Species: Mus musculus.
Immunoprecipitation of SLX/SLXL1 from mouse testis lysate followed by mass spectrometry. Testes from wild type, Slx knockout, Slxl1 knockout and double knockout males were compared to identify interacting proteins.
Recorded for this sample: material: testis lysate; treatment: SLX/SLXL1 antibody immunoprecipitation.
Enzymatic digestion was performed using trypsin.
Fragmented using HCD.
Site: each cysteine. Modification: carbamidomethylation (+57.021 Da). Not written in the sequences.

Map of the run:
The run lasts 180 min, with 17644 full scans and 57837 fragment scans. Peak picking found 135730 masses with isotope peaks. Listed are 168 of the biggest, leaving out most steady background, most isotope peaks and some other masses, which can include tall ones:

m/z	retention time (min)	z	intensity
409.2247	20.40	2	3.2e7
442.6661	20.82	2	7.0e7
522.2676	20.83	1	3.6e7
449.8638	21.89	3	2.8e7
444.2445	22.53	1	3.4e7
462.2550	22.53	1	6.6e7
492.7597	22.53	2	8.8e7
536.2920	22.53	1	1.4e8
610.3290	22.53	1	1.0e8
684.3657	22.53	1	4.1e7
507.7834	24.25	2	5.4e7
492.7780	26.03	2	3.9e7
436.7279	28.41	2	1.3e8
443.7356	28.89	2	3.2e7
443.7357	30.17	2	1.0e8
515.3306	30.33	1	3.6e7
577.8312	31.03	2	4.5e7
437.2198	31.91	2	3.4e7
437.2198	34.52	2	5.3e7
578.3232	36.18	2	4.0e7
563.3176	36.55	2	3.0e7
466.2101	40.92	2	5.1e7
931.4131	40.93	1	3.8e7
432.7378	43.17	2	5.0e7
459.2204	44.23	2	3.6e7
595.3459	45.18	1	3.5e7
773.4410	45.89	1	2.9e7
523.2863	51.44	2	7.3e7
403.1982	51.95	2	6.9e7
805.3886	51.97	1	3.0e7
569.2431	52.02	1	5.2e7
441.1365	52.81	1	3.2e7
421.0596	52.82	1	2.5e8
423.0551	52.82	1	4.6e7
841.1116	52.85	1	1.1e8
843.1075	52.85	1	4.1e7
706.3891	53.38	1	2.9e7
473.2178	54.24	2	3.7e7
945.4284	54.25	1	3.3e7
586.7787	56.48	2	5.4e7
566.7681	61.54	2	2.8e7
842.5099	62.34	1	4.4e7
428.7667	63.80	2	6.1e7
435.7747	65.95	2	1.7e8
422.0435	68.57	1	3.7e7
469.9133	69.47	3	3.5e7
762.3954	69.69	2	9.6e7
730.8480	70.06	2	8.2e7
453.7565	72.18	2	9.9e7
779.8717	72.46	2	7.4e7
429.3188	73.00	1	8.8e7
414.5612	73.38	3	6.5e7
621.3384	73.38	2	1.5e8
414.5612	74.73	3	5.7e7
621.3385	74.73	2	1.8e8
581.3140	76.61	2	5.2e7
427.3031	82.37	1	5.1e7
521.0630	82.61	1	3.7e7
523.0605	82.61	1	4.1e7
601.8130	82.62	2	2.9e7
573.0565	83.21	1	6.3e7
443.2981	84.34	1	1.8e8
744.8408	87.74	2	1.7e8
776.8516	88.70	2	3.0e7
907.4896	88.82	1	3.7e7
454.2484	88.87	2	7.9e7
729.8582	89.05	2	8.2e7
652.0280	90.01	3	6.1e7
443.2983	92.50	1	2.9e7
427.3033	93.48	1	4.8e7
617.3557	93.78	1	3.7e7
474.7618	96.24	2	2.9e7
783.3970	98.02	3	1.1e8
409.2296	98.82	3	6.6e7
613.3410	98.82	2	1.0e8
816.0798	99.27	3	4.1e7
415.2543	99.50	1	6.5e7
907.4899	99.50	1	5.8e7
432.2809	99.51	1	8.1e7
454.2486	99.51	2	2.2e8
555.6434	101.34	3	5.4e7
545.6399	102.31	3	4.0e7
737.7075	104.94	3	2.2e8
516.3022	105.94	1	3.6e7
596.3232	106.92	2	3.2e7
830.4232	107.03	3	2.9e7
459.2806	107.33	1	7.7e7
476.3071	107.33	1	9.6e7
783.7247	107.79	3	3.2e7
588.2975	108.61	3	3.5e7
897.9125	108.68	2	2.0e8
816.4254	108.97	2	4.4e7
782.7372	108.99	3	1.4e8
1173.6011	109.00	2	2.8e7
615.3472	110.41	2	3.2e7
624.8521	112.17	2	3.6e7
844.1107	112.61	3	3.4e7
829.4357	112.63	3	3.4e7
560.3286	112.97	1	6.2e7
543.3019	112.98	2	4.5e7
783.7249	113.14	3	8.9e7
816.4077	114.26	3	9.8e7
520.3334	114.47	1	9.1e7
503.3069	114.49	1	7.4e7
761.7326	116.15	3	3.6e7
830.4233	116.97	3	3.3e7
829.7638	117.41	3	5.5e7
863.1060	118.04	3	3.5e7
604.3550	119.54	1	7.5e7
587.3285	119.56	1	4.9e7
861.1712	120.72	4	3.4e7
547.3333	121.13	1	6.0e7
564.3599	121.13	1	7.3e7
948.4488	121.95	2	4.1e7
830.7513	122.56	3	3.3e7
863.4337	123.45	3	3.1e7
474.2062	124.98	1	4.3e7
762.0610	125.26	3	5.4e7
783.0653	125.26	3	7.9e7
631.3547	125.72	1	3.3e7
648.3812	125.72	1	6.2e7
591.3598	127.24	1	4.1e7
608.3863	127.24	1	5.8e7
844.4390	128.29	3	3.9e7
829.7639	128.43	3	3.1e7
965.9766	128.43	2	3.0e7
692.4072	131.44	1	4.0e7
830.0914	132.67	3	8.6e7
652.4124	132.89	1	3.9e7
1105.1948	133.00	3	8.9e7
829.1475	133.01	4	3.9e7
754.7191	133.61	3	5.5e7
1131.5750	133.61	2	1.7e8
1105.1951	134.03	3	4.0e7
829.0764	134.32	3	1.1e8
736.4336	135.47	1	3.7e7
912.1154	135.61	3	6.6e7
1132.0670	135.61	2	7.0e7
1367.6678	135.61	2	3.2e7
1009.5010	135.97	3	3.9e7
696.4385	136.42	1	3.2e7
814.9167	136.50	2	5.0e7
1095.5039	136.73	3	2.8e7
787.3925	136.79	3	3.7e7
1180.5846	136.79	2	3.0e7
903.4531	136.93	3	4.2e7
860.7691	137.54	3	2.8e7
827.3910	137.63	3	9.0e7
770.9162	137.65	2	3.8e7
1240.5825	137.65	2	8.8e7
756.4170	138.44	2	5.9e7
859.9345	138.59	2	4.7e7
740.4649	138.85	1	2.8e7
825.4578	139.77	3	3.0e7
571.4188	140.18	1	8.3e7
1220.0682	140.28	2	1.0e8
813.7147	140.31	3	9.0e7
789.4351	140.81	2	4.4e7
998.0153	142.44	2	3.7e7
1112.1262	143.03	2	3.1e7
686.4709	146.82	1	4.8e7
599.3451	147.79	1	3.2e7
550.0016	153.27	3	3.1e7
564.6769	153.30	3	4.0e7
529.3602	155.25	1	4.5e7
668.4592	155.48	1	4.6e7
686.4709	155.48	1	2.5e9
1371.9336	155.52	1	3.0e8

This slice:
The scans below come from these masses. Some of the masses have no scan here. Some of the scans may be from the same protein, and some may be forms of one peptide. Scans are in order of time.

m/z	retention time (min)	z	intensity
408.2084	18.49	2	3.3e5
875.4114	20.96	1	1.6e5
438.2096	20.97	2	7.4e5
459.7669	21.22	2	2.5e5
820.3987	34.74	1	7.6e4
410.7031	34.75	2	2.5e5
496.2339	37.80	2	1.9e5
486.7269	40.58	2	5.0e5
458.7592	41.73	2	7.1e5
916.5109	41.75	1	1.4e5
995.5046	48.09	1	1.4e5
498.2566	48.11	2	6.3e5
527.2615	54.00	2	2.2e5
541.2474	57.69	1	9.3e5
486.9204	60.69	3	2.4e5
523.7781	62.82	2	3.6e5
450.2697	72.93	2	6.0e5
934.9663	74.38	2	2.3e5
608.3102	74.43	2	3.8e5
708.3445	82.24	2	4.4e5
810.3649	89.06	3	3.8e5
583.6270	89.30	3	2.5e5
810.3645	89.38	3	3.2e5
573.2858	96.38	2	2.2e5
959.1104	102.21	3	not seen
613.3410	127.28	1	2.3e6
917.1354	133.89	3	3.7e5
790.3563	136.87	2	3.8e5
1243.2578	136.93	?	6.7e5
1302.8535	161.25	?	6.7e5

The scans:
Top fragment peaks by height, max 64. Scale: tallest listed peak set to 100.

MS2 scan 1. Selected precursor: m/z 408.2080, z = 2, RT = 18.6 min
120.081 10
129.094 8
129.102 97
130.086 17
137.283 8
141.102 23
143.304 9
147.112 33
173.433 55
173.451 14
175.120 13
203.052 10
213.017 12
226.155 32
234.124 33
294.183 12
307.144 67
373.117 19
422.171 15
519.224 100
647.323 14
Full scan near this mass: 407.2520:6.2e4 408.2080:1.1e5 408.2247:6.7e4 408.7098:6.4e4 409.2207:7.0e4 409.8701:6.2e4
Fragment annotation:
129.10  y1-H2O
130.09  y1-NH3
141.10  a2
147.11  y1
226.16  int PK
307.14  y2
373.12  int PDC
422.17  y3
519.22  y4
647.32  y5
Proposed peptide: APKPDCK [very strong, 99%]
From: RAB6-interacting golgin (Gorab, Q8BRM2)

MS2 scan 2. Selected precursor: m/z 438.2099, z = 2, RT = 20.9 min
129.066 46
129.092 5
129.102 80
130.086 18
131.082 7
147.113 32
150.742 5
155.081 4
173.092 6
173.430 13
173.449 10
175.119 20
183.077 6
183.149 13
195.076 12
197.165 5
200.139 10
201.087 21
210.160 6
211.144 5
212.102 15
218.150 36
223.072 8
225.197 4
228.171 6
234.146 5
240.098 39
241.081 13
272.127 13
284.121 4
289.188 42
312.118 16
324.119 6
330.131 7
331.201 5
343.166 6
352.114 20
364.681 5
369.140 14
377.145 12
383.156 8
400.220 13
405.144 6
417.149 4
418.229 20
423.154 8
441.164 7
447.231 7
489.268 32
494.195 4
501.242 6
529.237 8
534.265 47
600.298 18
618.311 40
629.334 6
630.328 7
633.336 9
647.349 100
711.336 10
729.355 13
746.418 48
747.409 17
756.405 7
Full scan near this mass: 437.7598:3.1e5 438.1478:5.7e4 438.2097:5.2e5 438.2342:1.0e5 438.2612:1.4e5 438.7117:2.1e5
Fragment annotation:
129.10  y1-H2O
130.09  y1-NH3
147.11  y1
200.14  y2-H2O
218.15  y2
240.10  b2-H2O
241.08  b2-NH3
272.13  int AEA
289.19  y3
312.12  int EAE-H2O
330.13  int EAE
364.68  y7-H2O^2
369.14  b3-H2O
400.22  y4-H2O
418.23  y4
441.16  b4-NH3
489.27  y5
600.30  y6-H2O
618.31  y6
Proposed peptide: EQEAEAAK [very strong, 99%]
From: RAB6-interacting golgin (Gorab, Q8BRM2)

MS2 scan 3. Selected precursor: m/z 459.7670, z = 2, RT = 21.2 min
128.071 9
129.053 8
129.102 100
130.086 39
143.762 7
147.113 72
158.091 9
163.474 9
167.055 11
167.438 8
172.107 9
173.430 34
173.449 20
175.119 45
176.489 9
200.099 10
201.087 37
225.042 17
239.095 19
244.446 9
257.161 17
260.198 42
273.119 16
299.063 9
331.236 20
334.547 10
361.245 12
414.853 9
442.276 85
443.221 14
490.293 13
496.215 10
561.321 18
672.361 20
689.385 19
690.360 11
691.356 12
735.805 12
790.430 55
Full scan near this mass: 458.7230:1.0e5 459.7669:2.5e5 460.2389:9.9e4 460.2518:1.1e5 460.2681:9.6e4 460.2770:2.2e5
Fragment annotation:
129.10  y1-H2O
130.09  y1-NH3
147.11  y1
260.20  y2
361.25  y3
490.29  y4
561.32  y5
672.36  y6-NH3
689.39  y6
790.43  y7
Proposed peptide: KTQAETIK [very strong, 99%]
From: RAB6-interacting golgin (Gorab, Q8BRM2)

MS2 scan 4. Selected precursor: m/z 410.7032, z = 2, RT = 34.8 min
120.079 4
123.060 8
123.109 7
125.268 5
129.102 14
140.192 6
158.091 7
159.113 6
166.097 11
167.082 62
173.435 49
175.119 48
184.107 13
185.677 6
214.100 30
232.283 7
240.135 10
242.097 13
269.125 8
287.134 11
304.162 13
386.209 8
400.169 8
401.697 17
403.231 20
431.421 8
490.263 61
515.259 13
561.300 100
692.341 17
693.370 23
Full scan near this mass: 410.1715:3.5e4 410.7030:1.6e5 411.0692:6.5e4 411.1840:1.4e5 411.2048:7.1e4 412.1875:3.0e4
Fragment annotation:
158.09  y1-NH3
175.12  y1
242.10  b2-H2O
287.13  y2-NH3
304.16  y2
400.17  b4-H2O
401.70  precursor-H2O^2
403.23  y3
490.26  y4
561.30  y5
692.34  y6
Proposed peptide: QMASVER [very strong, 99%]
From: RAB6-interacting golgin (Gorab, Q8BRM2)

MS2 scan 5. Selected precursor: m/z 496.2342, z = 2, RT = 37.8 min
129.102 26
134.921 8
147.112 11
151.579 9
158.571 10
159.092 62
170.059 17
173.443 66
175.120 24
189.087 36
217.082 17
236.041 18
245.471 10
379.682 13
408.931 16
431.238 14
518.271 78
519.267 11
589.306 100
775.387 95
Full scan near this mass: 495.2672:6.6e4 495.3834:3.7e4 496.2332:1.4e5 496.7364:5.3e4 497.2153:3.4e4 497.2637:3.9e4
Fragment annotation:
159.09  imm. W
175.12  y1
189.09  a2
217.08  b2
379.68  y6-NH3^2
431.24  y3
518.27  y4
589.31  y5
775.39  y6
Proposed peptide: SEWASQQR [very strong, 99%]
From: PAS domain-containing serine/threonine-protein kinase (Pask, Q8CEE6)

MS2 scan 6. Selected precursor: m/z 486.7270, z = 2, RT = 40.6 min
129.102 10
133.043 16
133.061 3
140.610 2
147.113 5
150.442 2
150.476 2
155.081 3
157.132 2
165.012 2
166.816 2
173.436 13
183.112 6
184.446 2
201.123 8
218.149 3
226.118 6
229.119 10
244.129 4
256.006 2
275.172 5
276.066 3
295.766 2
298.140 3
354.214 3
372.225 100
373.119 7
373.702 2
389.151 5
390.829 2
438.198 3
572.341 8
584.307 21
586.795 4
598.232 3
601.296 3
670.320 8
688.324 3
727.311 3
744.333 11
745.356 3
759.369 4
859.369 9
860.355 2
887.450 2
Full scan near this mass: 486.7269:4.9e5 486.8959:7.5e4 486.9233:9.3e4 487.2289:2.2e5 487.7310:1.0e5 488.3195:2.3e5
Fragment annotation:
129.10  y1-H2O
133.04  imm. C(cam)
147.11  y1
155.08  int PG
201.12  a2
218.15  y2
226.12  int PGA
229.12  b2
244.13  y5^2
275.17  y3
276.07  int DC
354.21  y4-H2O
372.23  y4
373.12  int DCP
389.15  b3
438.20  int PDPGA
584.31  y6
727.31  y7-NH3
744.33  y7
859.37  y8
Proposed peptide: LDCPDPGAK [very strong, 99%]
From: RAB6-interacting golgin (Gorab, Q8BRM2)

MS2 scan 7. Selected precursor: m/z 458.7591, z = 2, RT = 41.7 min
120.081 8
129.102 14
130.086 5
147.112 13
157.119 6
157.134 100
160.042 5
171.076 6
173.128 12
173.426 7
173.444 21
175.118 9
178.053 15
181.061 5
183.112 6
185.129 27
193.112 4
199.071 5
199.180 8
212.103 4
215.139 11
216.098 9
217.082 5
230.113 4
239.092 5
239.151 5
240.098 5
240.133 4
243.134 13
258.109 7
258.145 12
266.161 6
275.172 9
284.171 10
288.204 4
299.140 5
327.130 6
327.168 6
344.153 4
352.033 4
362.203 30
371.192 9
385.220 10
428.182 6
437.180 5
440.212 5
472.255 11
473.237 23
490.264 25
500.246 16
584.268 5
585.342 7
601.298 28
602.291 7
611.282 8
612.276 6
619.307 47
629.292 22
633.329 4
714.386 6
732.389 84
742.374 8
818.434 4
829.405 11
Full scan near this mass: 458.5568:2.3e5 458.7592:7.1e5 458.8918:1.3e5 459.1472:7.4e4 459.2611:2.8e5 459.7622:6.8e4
Fragment annotation:
129.10  y1-H2O
130.09  y1-NH3
147.11  y1
157.13  a2
185.13  b2
215.14  int LE-CO
216.10  int QS
230.11  int EQ-CO
240.10  int EQ-H2O
243.13  int LE
258.11  int EQ
258.15  y2-NH3
275.17  y2
362.20  y3
371.19  int LEQ
472.26  y4-H2O
473.24  y4-NH3
490.26  y4
601.30  y5-H2O
619.31  y5
714.39  y6-H2O
732.39  y6
Proposed peptide: ALLEQSQK [very strong, 99%]
From: RAB6-interacting golgin (Gorab, Q8BRM2)

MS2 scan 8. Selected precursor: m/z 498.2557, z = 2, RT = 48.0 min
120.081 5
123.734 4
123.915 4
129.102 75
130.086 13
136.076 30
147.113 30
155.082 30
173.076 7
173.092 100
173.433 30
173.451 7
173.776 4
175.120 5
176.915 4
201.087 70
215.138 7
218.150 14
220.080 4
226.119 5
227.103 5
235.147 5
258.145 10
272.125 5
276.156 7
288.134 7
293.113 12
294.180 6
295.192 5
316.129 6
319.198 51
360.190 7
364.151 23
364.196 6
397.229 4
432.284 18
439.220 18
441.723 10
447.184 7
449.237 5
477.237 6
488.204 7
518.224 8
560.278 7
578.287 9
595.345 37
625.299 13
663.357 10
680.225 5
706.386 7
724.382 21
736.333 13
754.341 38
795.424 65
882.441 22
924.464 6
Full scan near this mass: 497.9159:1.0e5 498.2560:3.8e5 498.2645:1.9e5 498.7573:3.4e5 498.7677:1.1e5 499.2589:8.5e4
Fragment annotation:
129.10  y1-H2O
130.09  y1-NH3
136.08  imm. Y
147.11  y1
173.09  a2
201.09  b2
215.14  int IT
218.15  y2
272.13  b3
293.11  int EY
319.20  y3
364.15  int AEY
432.28  y4
449.24  int YITA
477.24  int AEYI
595.35  y5
706.39  y6-H2O
724.38  y6
795.42  y7
924.46  y8
Proposed peptide: AEAEYITAK [very strong, 99%]
From: RAB6-interacting golgin (Gorab, Q8BRM2)

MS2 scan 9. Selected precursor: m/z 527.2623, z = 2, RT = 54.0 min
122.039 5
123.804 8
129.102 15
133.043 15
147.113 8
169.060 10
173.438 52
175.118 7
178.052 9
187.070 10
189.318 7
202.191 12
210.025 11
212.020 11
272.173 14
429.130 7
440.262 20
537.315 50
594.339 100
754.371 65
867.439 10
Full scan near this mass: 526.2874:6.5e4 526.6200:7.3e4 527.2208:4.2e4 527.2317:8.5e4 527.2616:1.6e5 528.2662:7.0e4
Fragment annotation:
133.04  imm. C(cam)
169.06  b2-H2O
175.12  y1
187.07  b2
272.17  y2
440.26  y4
537.32  y5
594.34  y6
754.37  y7
867.44  y8
Proposed peptide: EGLCGPPAPR [very strong, 99%]
From: PAS domain-containing serine/threonine-protein kinase (Pask, Q8CEE6)

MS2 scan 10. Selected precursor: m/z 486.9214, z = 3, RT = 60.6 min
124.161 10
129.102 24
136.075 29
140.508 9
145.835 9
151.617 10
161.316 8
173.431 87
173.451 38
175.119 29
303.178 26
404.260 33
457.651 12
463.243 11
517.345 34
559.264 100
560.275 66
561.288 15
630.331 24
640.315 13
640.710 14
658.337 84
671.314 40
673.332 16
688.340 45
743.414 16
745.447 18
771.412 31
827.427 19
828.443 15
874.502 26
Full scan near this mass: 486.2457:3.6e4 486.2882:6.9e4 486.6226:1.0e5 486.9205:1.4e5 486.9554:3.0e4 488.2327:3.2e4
Fragment annotation:
175.12  y1
303.18  y2
559.26  b4
560.28  y4
640.32  b5-H2O
658.34  b5
671.31  y5-NH3
688.34  y5
771.41  b6
Proposed peptide: SRWEVLQQEQR [very strong, 99%]
From: RAB6-interacting golgin (Gorab, Q8BRM2)
Looks chimeric with: KVQQVEDLLTKR (3+, m/z 486.29): y3 404.26, y4 517.35, b7 827.43, y7 874.50

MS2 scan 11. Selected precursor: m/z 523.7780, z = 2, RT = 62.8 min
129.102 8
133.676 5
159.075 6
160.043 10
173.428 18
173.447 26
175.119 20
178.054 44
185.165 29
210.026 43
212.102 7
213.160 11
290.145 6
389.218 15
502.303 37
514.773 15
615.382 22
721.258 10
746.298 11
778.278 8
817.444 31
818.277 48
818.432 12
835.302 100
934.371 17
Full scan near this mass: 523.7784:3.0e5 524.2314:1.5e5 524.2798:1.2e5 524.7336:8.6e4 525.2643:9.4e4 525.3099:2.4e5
Fragment annotation:
175.12  y1
212.10  b2-H2O
290.15  y2
389.22  y3
502.30  y4
514.77  precursor-H2O^2
615.38  y5
817.44  y7
Proposed peptide: QTSDILVDR [very strong, 99%]
From: PAS domain-containing serine/threonine-protein kinase (Pask, Q8CEE6)

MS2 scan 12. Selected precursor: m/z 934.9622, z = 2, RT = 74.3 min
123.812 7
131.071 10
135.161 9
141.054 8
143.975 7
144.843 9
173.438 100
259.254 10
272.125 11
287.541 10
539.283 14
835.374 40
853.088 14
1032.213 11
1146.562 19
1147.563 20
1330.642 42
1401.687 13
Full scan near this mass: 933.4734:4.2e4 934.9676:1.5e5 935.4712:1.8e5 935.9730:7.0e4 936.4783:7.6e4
Fragment annotation:
272.13  b3
539.28  b6
835.37  y9
1146.56  y12
1147.56  y12+i
1330.64  y14
1401.69  y15
Proposed peptide: SPSPVAPSPLTPTSSSGDGK [strong, 90%]
From: RAB6-interacting golgin (Gorab, Q8BRM2)

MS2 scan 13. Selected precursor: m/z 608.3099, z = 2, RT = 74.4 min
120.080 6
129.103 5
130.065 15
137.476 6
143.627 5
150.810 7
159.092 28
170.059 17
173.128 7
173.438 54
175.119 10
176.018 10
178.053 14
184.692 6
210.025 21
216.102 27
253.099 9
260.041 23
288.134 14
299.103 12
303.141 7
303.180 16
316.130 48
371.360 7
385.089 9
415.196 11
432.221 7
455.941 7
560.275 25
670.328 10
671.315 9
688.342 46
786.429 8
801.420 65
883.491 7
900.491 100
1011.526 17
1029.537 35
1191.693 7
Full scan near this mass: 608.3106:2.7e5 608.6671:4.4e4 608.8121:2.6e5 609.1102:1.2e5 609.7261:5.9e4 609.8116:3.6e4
Against scan 10, this peptide measures about 243.14 Da lighter. The peaks in common include scan 10's y1, y2, y4 and y5. Moved by the same mass: that scan's b4 to 316.13 (b2 here), b5 to 415.20 (b3 here).
Fragment annotation:
159.09  imm. W
175.12  y1
288.13  a2
303.18  y2
316.13  b2
415.20  b3
432.22  y3
560.28  y4
670.33  y5-H2O
671.32  y5-NH3
688.34  y5
801.42  y6
900.49  y7
1011.53  y8-H2O
1029.54  y8
Proposed peptide: WEVLQQEQR [very strong, 99%]
From: RAB6-interacting golgin (Gorab, Q8BRM2)

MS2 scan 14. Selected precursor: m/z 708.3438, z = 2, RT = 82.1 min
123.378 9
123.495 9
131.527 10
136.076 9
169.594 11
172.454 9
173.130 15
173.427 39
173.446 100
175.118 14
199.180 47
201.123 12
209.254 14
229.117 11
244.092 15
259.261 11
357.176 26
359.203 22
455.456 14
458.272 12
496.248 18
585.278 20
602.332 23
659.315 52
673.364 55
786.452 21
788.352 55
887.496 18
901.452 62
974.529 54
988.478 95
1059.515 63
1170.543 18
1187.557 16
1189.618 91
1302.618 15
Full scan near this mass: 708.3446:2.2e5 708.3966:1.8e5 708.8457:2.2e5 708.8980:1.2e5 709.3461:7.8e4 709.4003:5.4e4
Fragment annotation:
136.08  imm. Y
175.12  y1
201.12  a2
229.12  b2
244.09  int DQ
357.18  b3
496.25  y4
585.28  y10-H2O^2
659.32  y5
788.35  y6
901.45  y7
988.48  y8
1059.52  y9
1170.54  b10
1187.56  y10
1302.62  y11
Proposed peptide: IDQASLEYSYAR [very strong, 99%]
From: RAB6-interacting golgin (Gorab, Q8BRM2)

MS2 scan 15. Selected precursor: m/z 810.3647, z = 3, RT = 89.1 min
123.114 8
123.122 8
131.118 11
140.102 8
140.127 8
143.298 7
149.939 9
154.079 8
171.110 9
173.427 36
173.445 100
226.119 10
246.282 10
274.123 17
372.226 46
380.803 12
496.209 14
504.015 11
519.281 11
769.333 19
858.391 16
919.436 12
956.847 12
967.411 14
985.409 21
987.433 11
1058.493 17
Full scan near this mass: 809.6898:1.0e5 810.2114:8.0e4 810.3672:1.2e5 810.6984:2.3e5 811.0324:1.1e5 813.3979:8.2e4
Fragment annotation:
274.12  b2
372.23  y3
496.21  int PPDGE
769.33  b7
858.39  y7
987.43  y8
1058.49  y9
Proposed peptide: LCPPDGESVSSELAEENNEPQK [strong, 90%]
From: RAB6-interacting golgin (Gorab, Q8BRM2)

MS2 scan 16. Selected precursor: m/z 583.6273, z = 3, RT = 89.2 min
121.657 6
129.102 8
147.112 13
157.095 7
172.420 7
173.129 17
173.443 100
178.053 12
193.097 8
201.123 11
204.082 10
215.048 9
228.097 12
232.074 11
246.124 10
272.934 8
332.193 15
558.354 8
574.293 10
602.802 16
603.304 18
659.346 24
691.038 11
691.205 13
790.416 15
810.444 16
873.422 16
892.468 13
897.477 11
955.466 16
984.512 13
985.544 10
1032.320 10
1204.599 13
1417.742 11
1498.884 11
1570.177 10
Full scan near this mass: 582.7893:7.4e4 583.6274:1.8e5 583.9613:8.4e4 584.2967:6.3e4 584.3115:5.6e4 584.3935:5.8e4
Fragment annotation:
129.10  y1-H2O
147.11  y1
204.08  a2
232.07  b2
332.19  y3
558.35  y5
574.29  y10^2
602.80  y11^2
603.30  y11^2+i
659.35  y12^2
810.44  y7
897.48  y8
984.51  y9
1204.60  y11
Proposed peptide: ACSLLGYSSHDLIGQK [very strong, 99%]
From: PAS domain-containing serine/threonine-protein kinase (Pask, Q8CEE6)

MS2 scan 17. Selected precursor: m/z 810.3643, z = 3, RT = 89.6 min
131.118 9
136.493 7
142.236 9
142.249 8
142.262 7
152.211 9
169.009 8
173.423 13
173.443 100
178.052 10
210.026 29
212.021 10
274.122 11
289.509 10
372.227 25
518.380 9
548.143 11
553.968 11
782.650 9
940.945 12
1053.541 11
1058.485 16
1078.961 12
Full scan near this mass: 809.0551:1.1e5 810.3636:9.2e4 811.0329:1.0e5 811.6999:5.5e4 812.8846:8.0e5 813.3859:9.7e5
Same precursor as scan 15. Shared peaks include that scan's b2, y3 and y9.
Fragment annotation:
274.12  b2
372.23  y3
1058.49  y9
Proposed peptide: LCPPDGESVSSELAEENNEPQK [weak, 60%]; or something unlisted [weak, 40%]
From: RAB6-interacting golgin (Gorab, Q8BRM2), if the peptide is right

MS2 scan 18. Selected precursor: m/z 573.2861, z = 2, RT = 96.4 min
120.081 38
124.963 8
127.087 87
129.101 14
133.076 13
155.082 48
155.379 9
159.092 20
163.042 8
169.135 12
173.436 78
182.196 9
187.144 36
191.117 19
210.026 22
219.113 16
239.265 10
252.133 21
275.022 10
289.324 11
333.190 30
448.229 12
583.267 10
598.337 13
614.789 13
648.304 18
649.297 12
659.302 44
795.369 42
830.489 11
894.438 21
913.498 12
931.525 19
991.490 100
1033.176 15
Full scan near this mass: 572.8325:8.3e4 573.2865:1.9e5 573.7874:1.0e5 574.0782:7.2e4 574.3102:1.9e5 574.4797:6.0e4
Fragment annotation:
120.08  imm. F
127.09  a2
129.10  y1-H2O
155.08  b2
159.09  imm. W
191.12  int FA-CO
219.11  int FA
252.13  b3
333.19  y2
648.30  y5
659.30  int PVFAED
795.37  y6
894.44  y7
991.49  y8
Proposed peptide: GPPVFAEDWK [very strong, 99%]
From: PAS domain-containing serine/threonine-protein kinase (Pask, Q8CEE6)

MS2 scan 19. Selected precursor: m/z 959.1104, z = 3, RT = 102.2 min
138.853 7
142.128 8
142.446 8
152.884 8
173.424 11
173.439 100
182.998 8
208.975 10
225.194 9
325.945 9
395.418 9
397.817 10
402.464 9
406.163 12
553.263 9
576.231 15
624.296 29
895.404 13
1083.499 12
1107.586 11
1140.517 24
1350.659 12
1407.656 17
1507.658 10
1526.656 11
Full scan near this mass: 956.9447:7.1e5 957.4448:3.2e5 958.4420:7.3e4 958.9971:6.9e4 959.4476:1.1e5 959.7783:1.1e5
Fragment annotation:
553.26  b5
576.23  int PEYAD
624.30  b6
895.40  y7
1083.50  y9
1140.52  y10
1350.66  y12
1407.66  y13
1507.66  b15-H2O
Proposed peptide: LHCAAAPEYADPTAGPLGSTSCCSLLR [strong, 90%]
From: PAS domain-containing serine/threonine-protein kinase (Pask, Q8CEE6)

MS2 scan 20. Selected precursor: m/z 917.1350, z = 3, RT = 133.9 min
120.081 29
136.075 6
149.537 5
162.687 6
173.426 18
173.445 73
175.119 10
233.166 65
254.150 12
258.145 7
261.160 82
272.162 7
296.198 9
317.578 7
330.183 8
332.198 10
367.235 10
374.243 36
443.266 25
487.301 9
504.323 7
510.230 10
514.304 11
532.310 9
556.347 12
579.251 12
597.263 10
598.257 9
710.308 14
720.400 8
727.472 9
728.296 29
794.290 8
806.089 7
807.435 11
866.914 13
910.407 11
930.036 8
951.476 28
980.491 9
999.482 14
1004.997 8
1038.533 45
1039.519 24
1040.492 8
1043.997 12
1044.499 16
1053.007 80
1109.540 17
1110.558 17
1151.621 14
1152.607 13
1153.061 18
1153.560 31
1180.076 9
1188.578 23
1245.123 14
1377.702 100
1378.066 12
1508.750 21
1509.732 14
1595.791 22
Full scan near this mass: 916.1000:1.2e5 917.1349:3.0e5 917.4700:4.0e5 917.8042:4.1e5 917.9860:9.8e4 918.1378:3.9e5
Fragment annotation:
120.08  imm. F
175.12  y1
233.17  a2
254.15  int LAS-H2O
258.15  int LSG
261.16  b2
272.16  int LAS
332.20  int FLA
374.24  b3
510.23  int PSSTH
514.30  b5-H2O
532.31  b5
597.26  int PSSTHS
720.40  y6
807.44  y7
866.91  y16^2
951.48  y9
1038.53  y10
1044.00  y20-H2O^2
1044.50  y20-NH3^2
1053.01  y20^2
1109.54  y21^2
1151.62  y11
1153.06  y22^2
1153.56  y22^2+i
1180.08  y23-NH3^2
1188.58  y23^2
1245.12  y24^2
1377.70  y13
1508.75  y14
1595.79  y15
Proposed peptide: LFLASLPSSTHSMPELSGSSFGEVLR [very strong, 99%]
From: PAS domain-containing serine/threonine-protein kinase (Pask, Q8CEE6)

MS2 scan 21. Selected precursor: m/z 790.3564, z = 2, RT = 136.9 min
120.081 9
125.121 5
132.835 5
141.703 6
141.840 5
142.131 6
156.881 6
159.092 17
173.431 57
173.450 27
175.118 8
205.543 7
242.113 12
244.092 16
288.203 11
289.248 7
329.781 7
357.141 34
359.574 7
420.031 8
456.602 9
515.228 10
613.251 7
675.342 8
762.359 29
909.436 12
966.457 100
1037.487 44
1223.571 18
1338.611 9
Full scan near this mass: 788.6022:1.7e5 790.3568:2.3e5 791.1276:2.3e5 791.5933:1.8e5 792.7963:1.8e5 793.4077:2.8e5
Fragment annotation:
120.08  imm. F
159.09  imm. W
175.12  y1
242.11  b2
244.09  int QD
288.20  y2
357.14  b3
675.34  y5
762.36  y6
909.44  y7
966.46  y8
1037.49  y9
1223.57  y10
1338.61  y11
Proposed peptide: [Acetyl]-AQDWAGFSEEELR [very strong, 99%]
From: RAB6-interacting golgin (Gorab, Q8BRM2)

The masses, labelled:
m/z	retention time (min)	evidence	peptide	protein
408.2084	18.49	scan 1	APKPDCK	Gorab
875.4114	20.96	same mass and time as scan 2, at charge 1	EQEAEAAK	Gorab
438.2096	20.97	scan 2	EQEAEAAK	Gorab
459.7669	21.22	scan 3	KTQAETIK	Gorab
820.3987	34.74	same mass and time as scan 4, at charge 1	QMASVER	Gorab
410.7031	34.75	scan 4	QMASVER	Gorab
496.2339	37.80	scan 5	SEWASQQR	Pask
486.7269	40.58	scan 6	LDCPDPGAK	Gorab
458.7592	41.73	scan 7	ALLEQSQK	Gorab
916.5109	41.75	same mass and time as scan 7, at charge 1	ALLEQSQK	Gorab
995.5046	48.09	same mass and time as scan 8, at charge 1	AEAEYITAK	Gorab
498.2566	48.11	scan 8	AEAEYITAK	Gorab
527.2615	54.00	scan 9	EGLCGPPAPR	Pask
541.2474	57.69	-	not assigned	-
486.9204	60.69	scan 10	SRWEVLQQEQR	Gorab
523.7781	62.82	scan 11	QTSDILVDR	Pask
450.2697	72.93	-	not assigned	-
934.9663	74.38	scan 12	SPSPVAPSPLTPTSSSGDGK	Gorab
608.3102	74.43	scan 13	WEVLQQEQR	Gorab
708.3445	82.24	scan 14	IDQASLEYSYAR	Gorab
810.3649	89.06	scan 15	LCPPDGESVSSELAEENNEPQK	Gorab
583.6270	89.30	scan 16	ACSLLGYSSHDLIGQK	Pask
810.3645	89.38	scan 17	LCPPDGESVSSELAEENNEPQK (uncertain)	Gorab, if the peptide is right
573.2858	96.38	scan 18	GPPVFAEDWK	Pask
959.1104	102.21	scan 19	LHCAAAPEYADPTAGPLGSTSCCSLLR	Pask
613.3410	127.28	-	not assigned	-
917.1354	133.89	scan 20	LFLASLPSSTHSMPELSGSSFGEVLR	Pask
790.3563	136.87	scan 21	[Acetyl]-AQDWAGFSEEELR	Gorab
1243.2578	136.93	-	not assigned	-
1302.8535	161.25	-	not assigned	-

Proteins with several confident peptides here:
- Scans 1, 2, 3, 4, 6, 7, 8, 10, 12, 13, 14, 15 and 21: 13 peptides of RAB6-interacting golgin (Gorab, Q8BRM2). These scans cover residues 2-14, 43-50, 80-99, 126-132, 144-154, 177-184, 210-221, 227-235, 295-331 and 352-360 of its 368 residues. Scan 17 may belong here too.
- Scans 5, 9, 11, 16, 18, 19 and 20: 7 peptides of PAS domain-containing serine/threonine-protein kinase (Pask, Q8CEE6). These scans cover residues 5-14, 84-110, 149-164, 678-685, 850-858, 1006-1031 and 1355-1364 of its 1383 residues.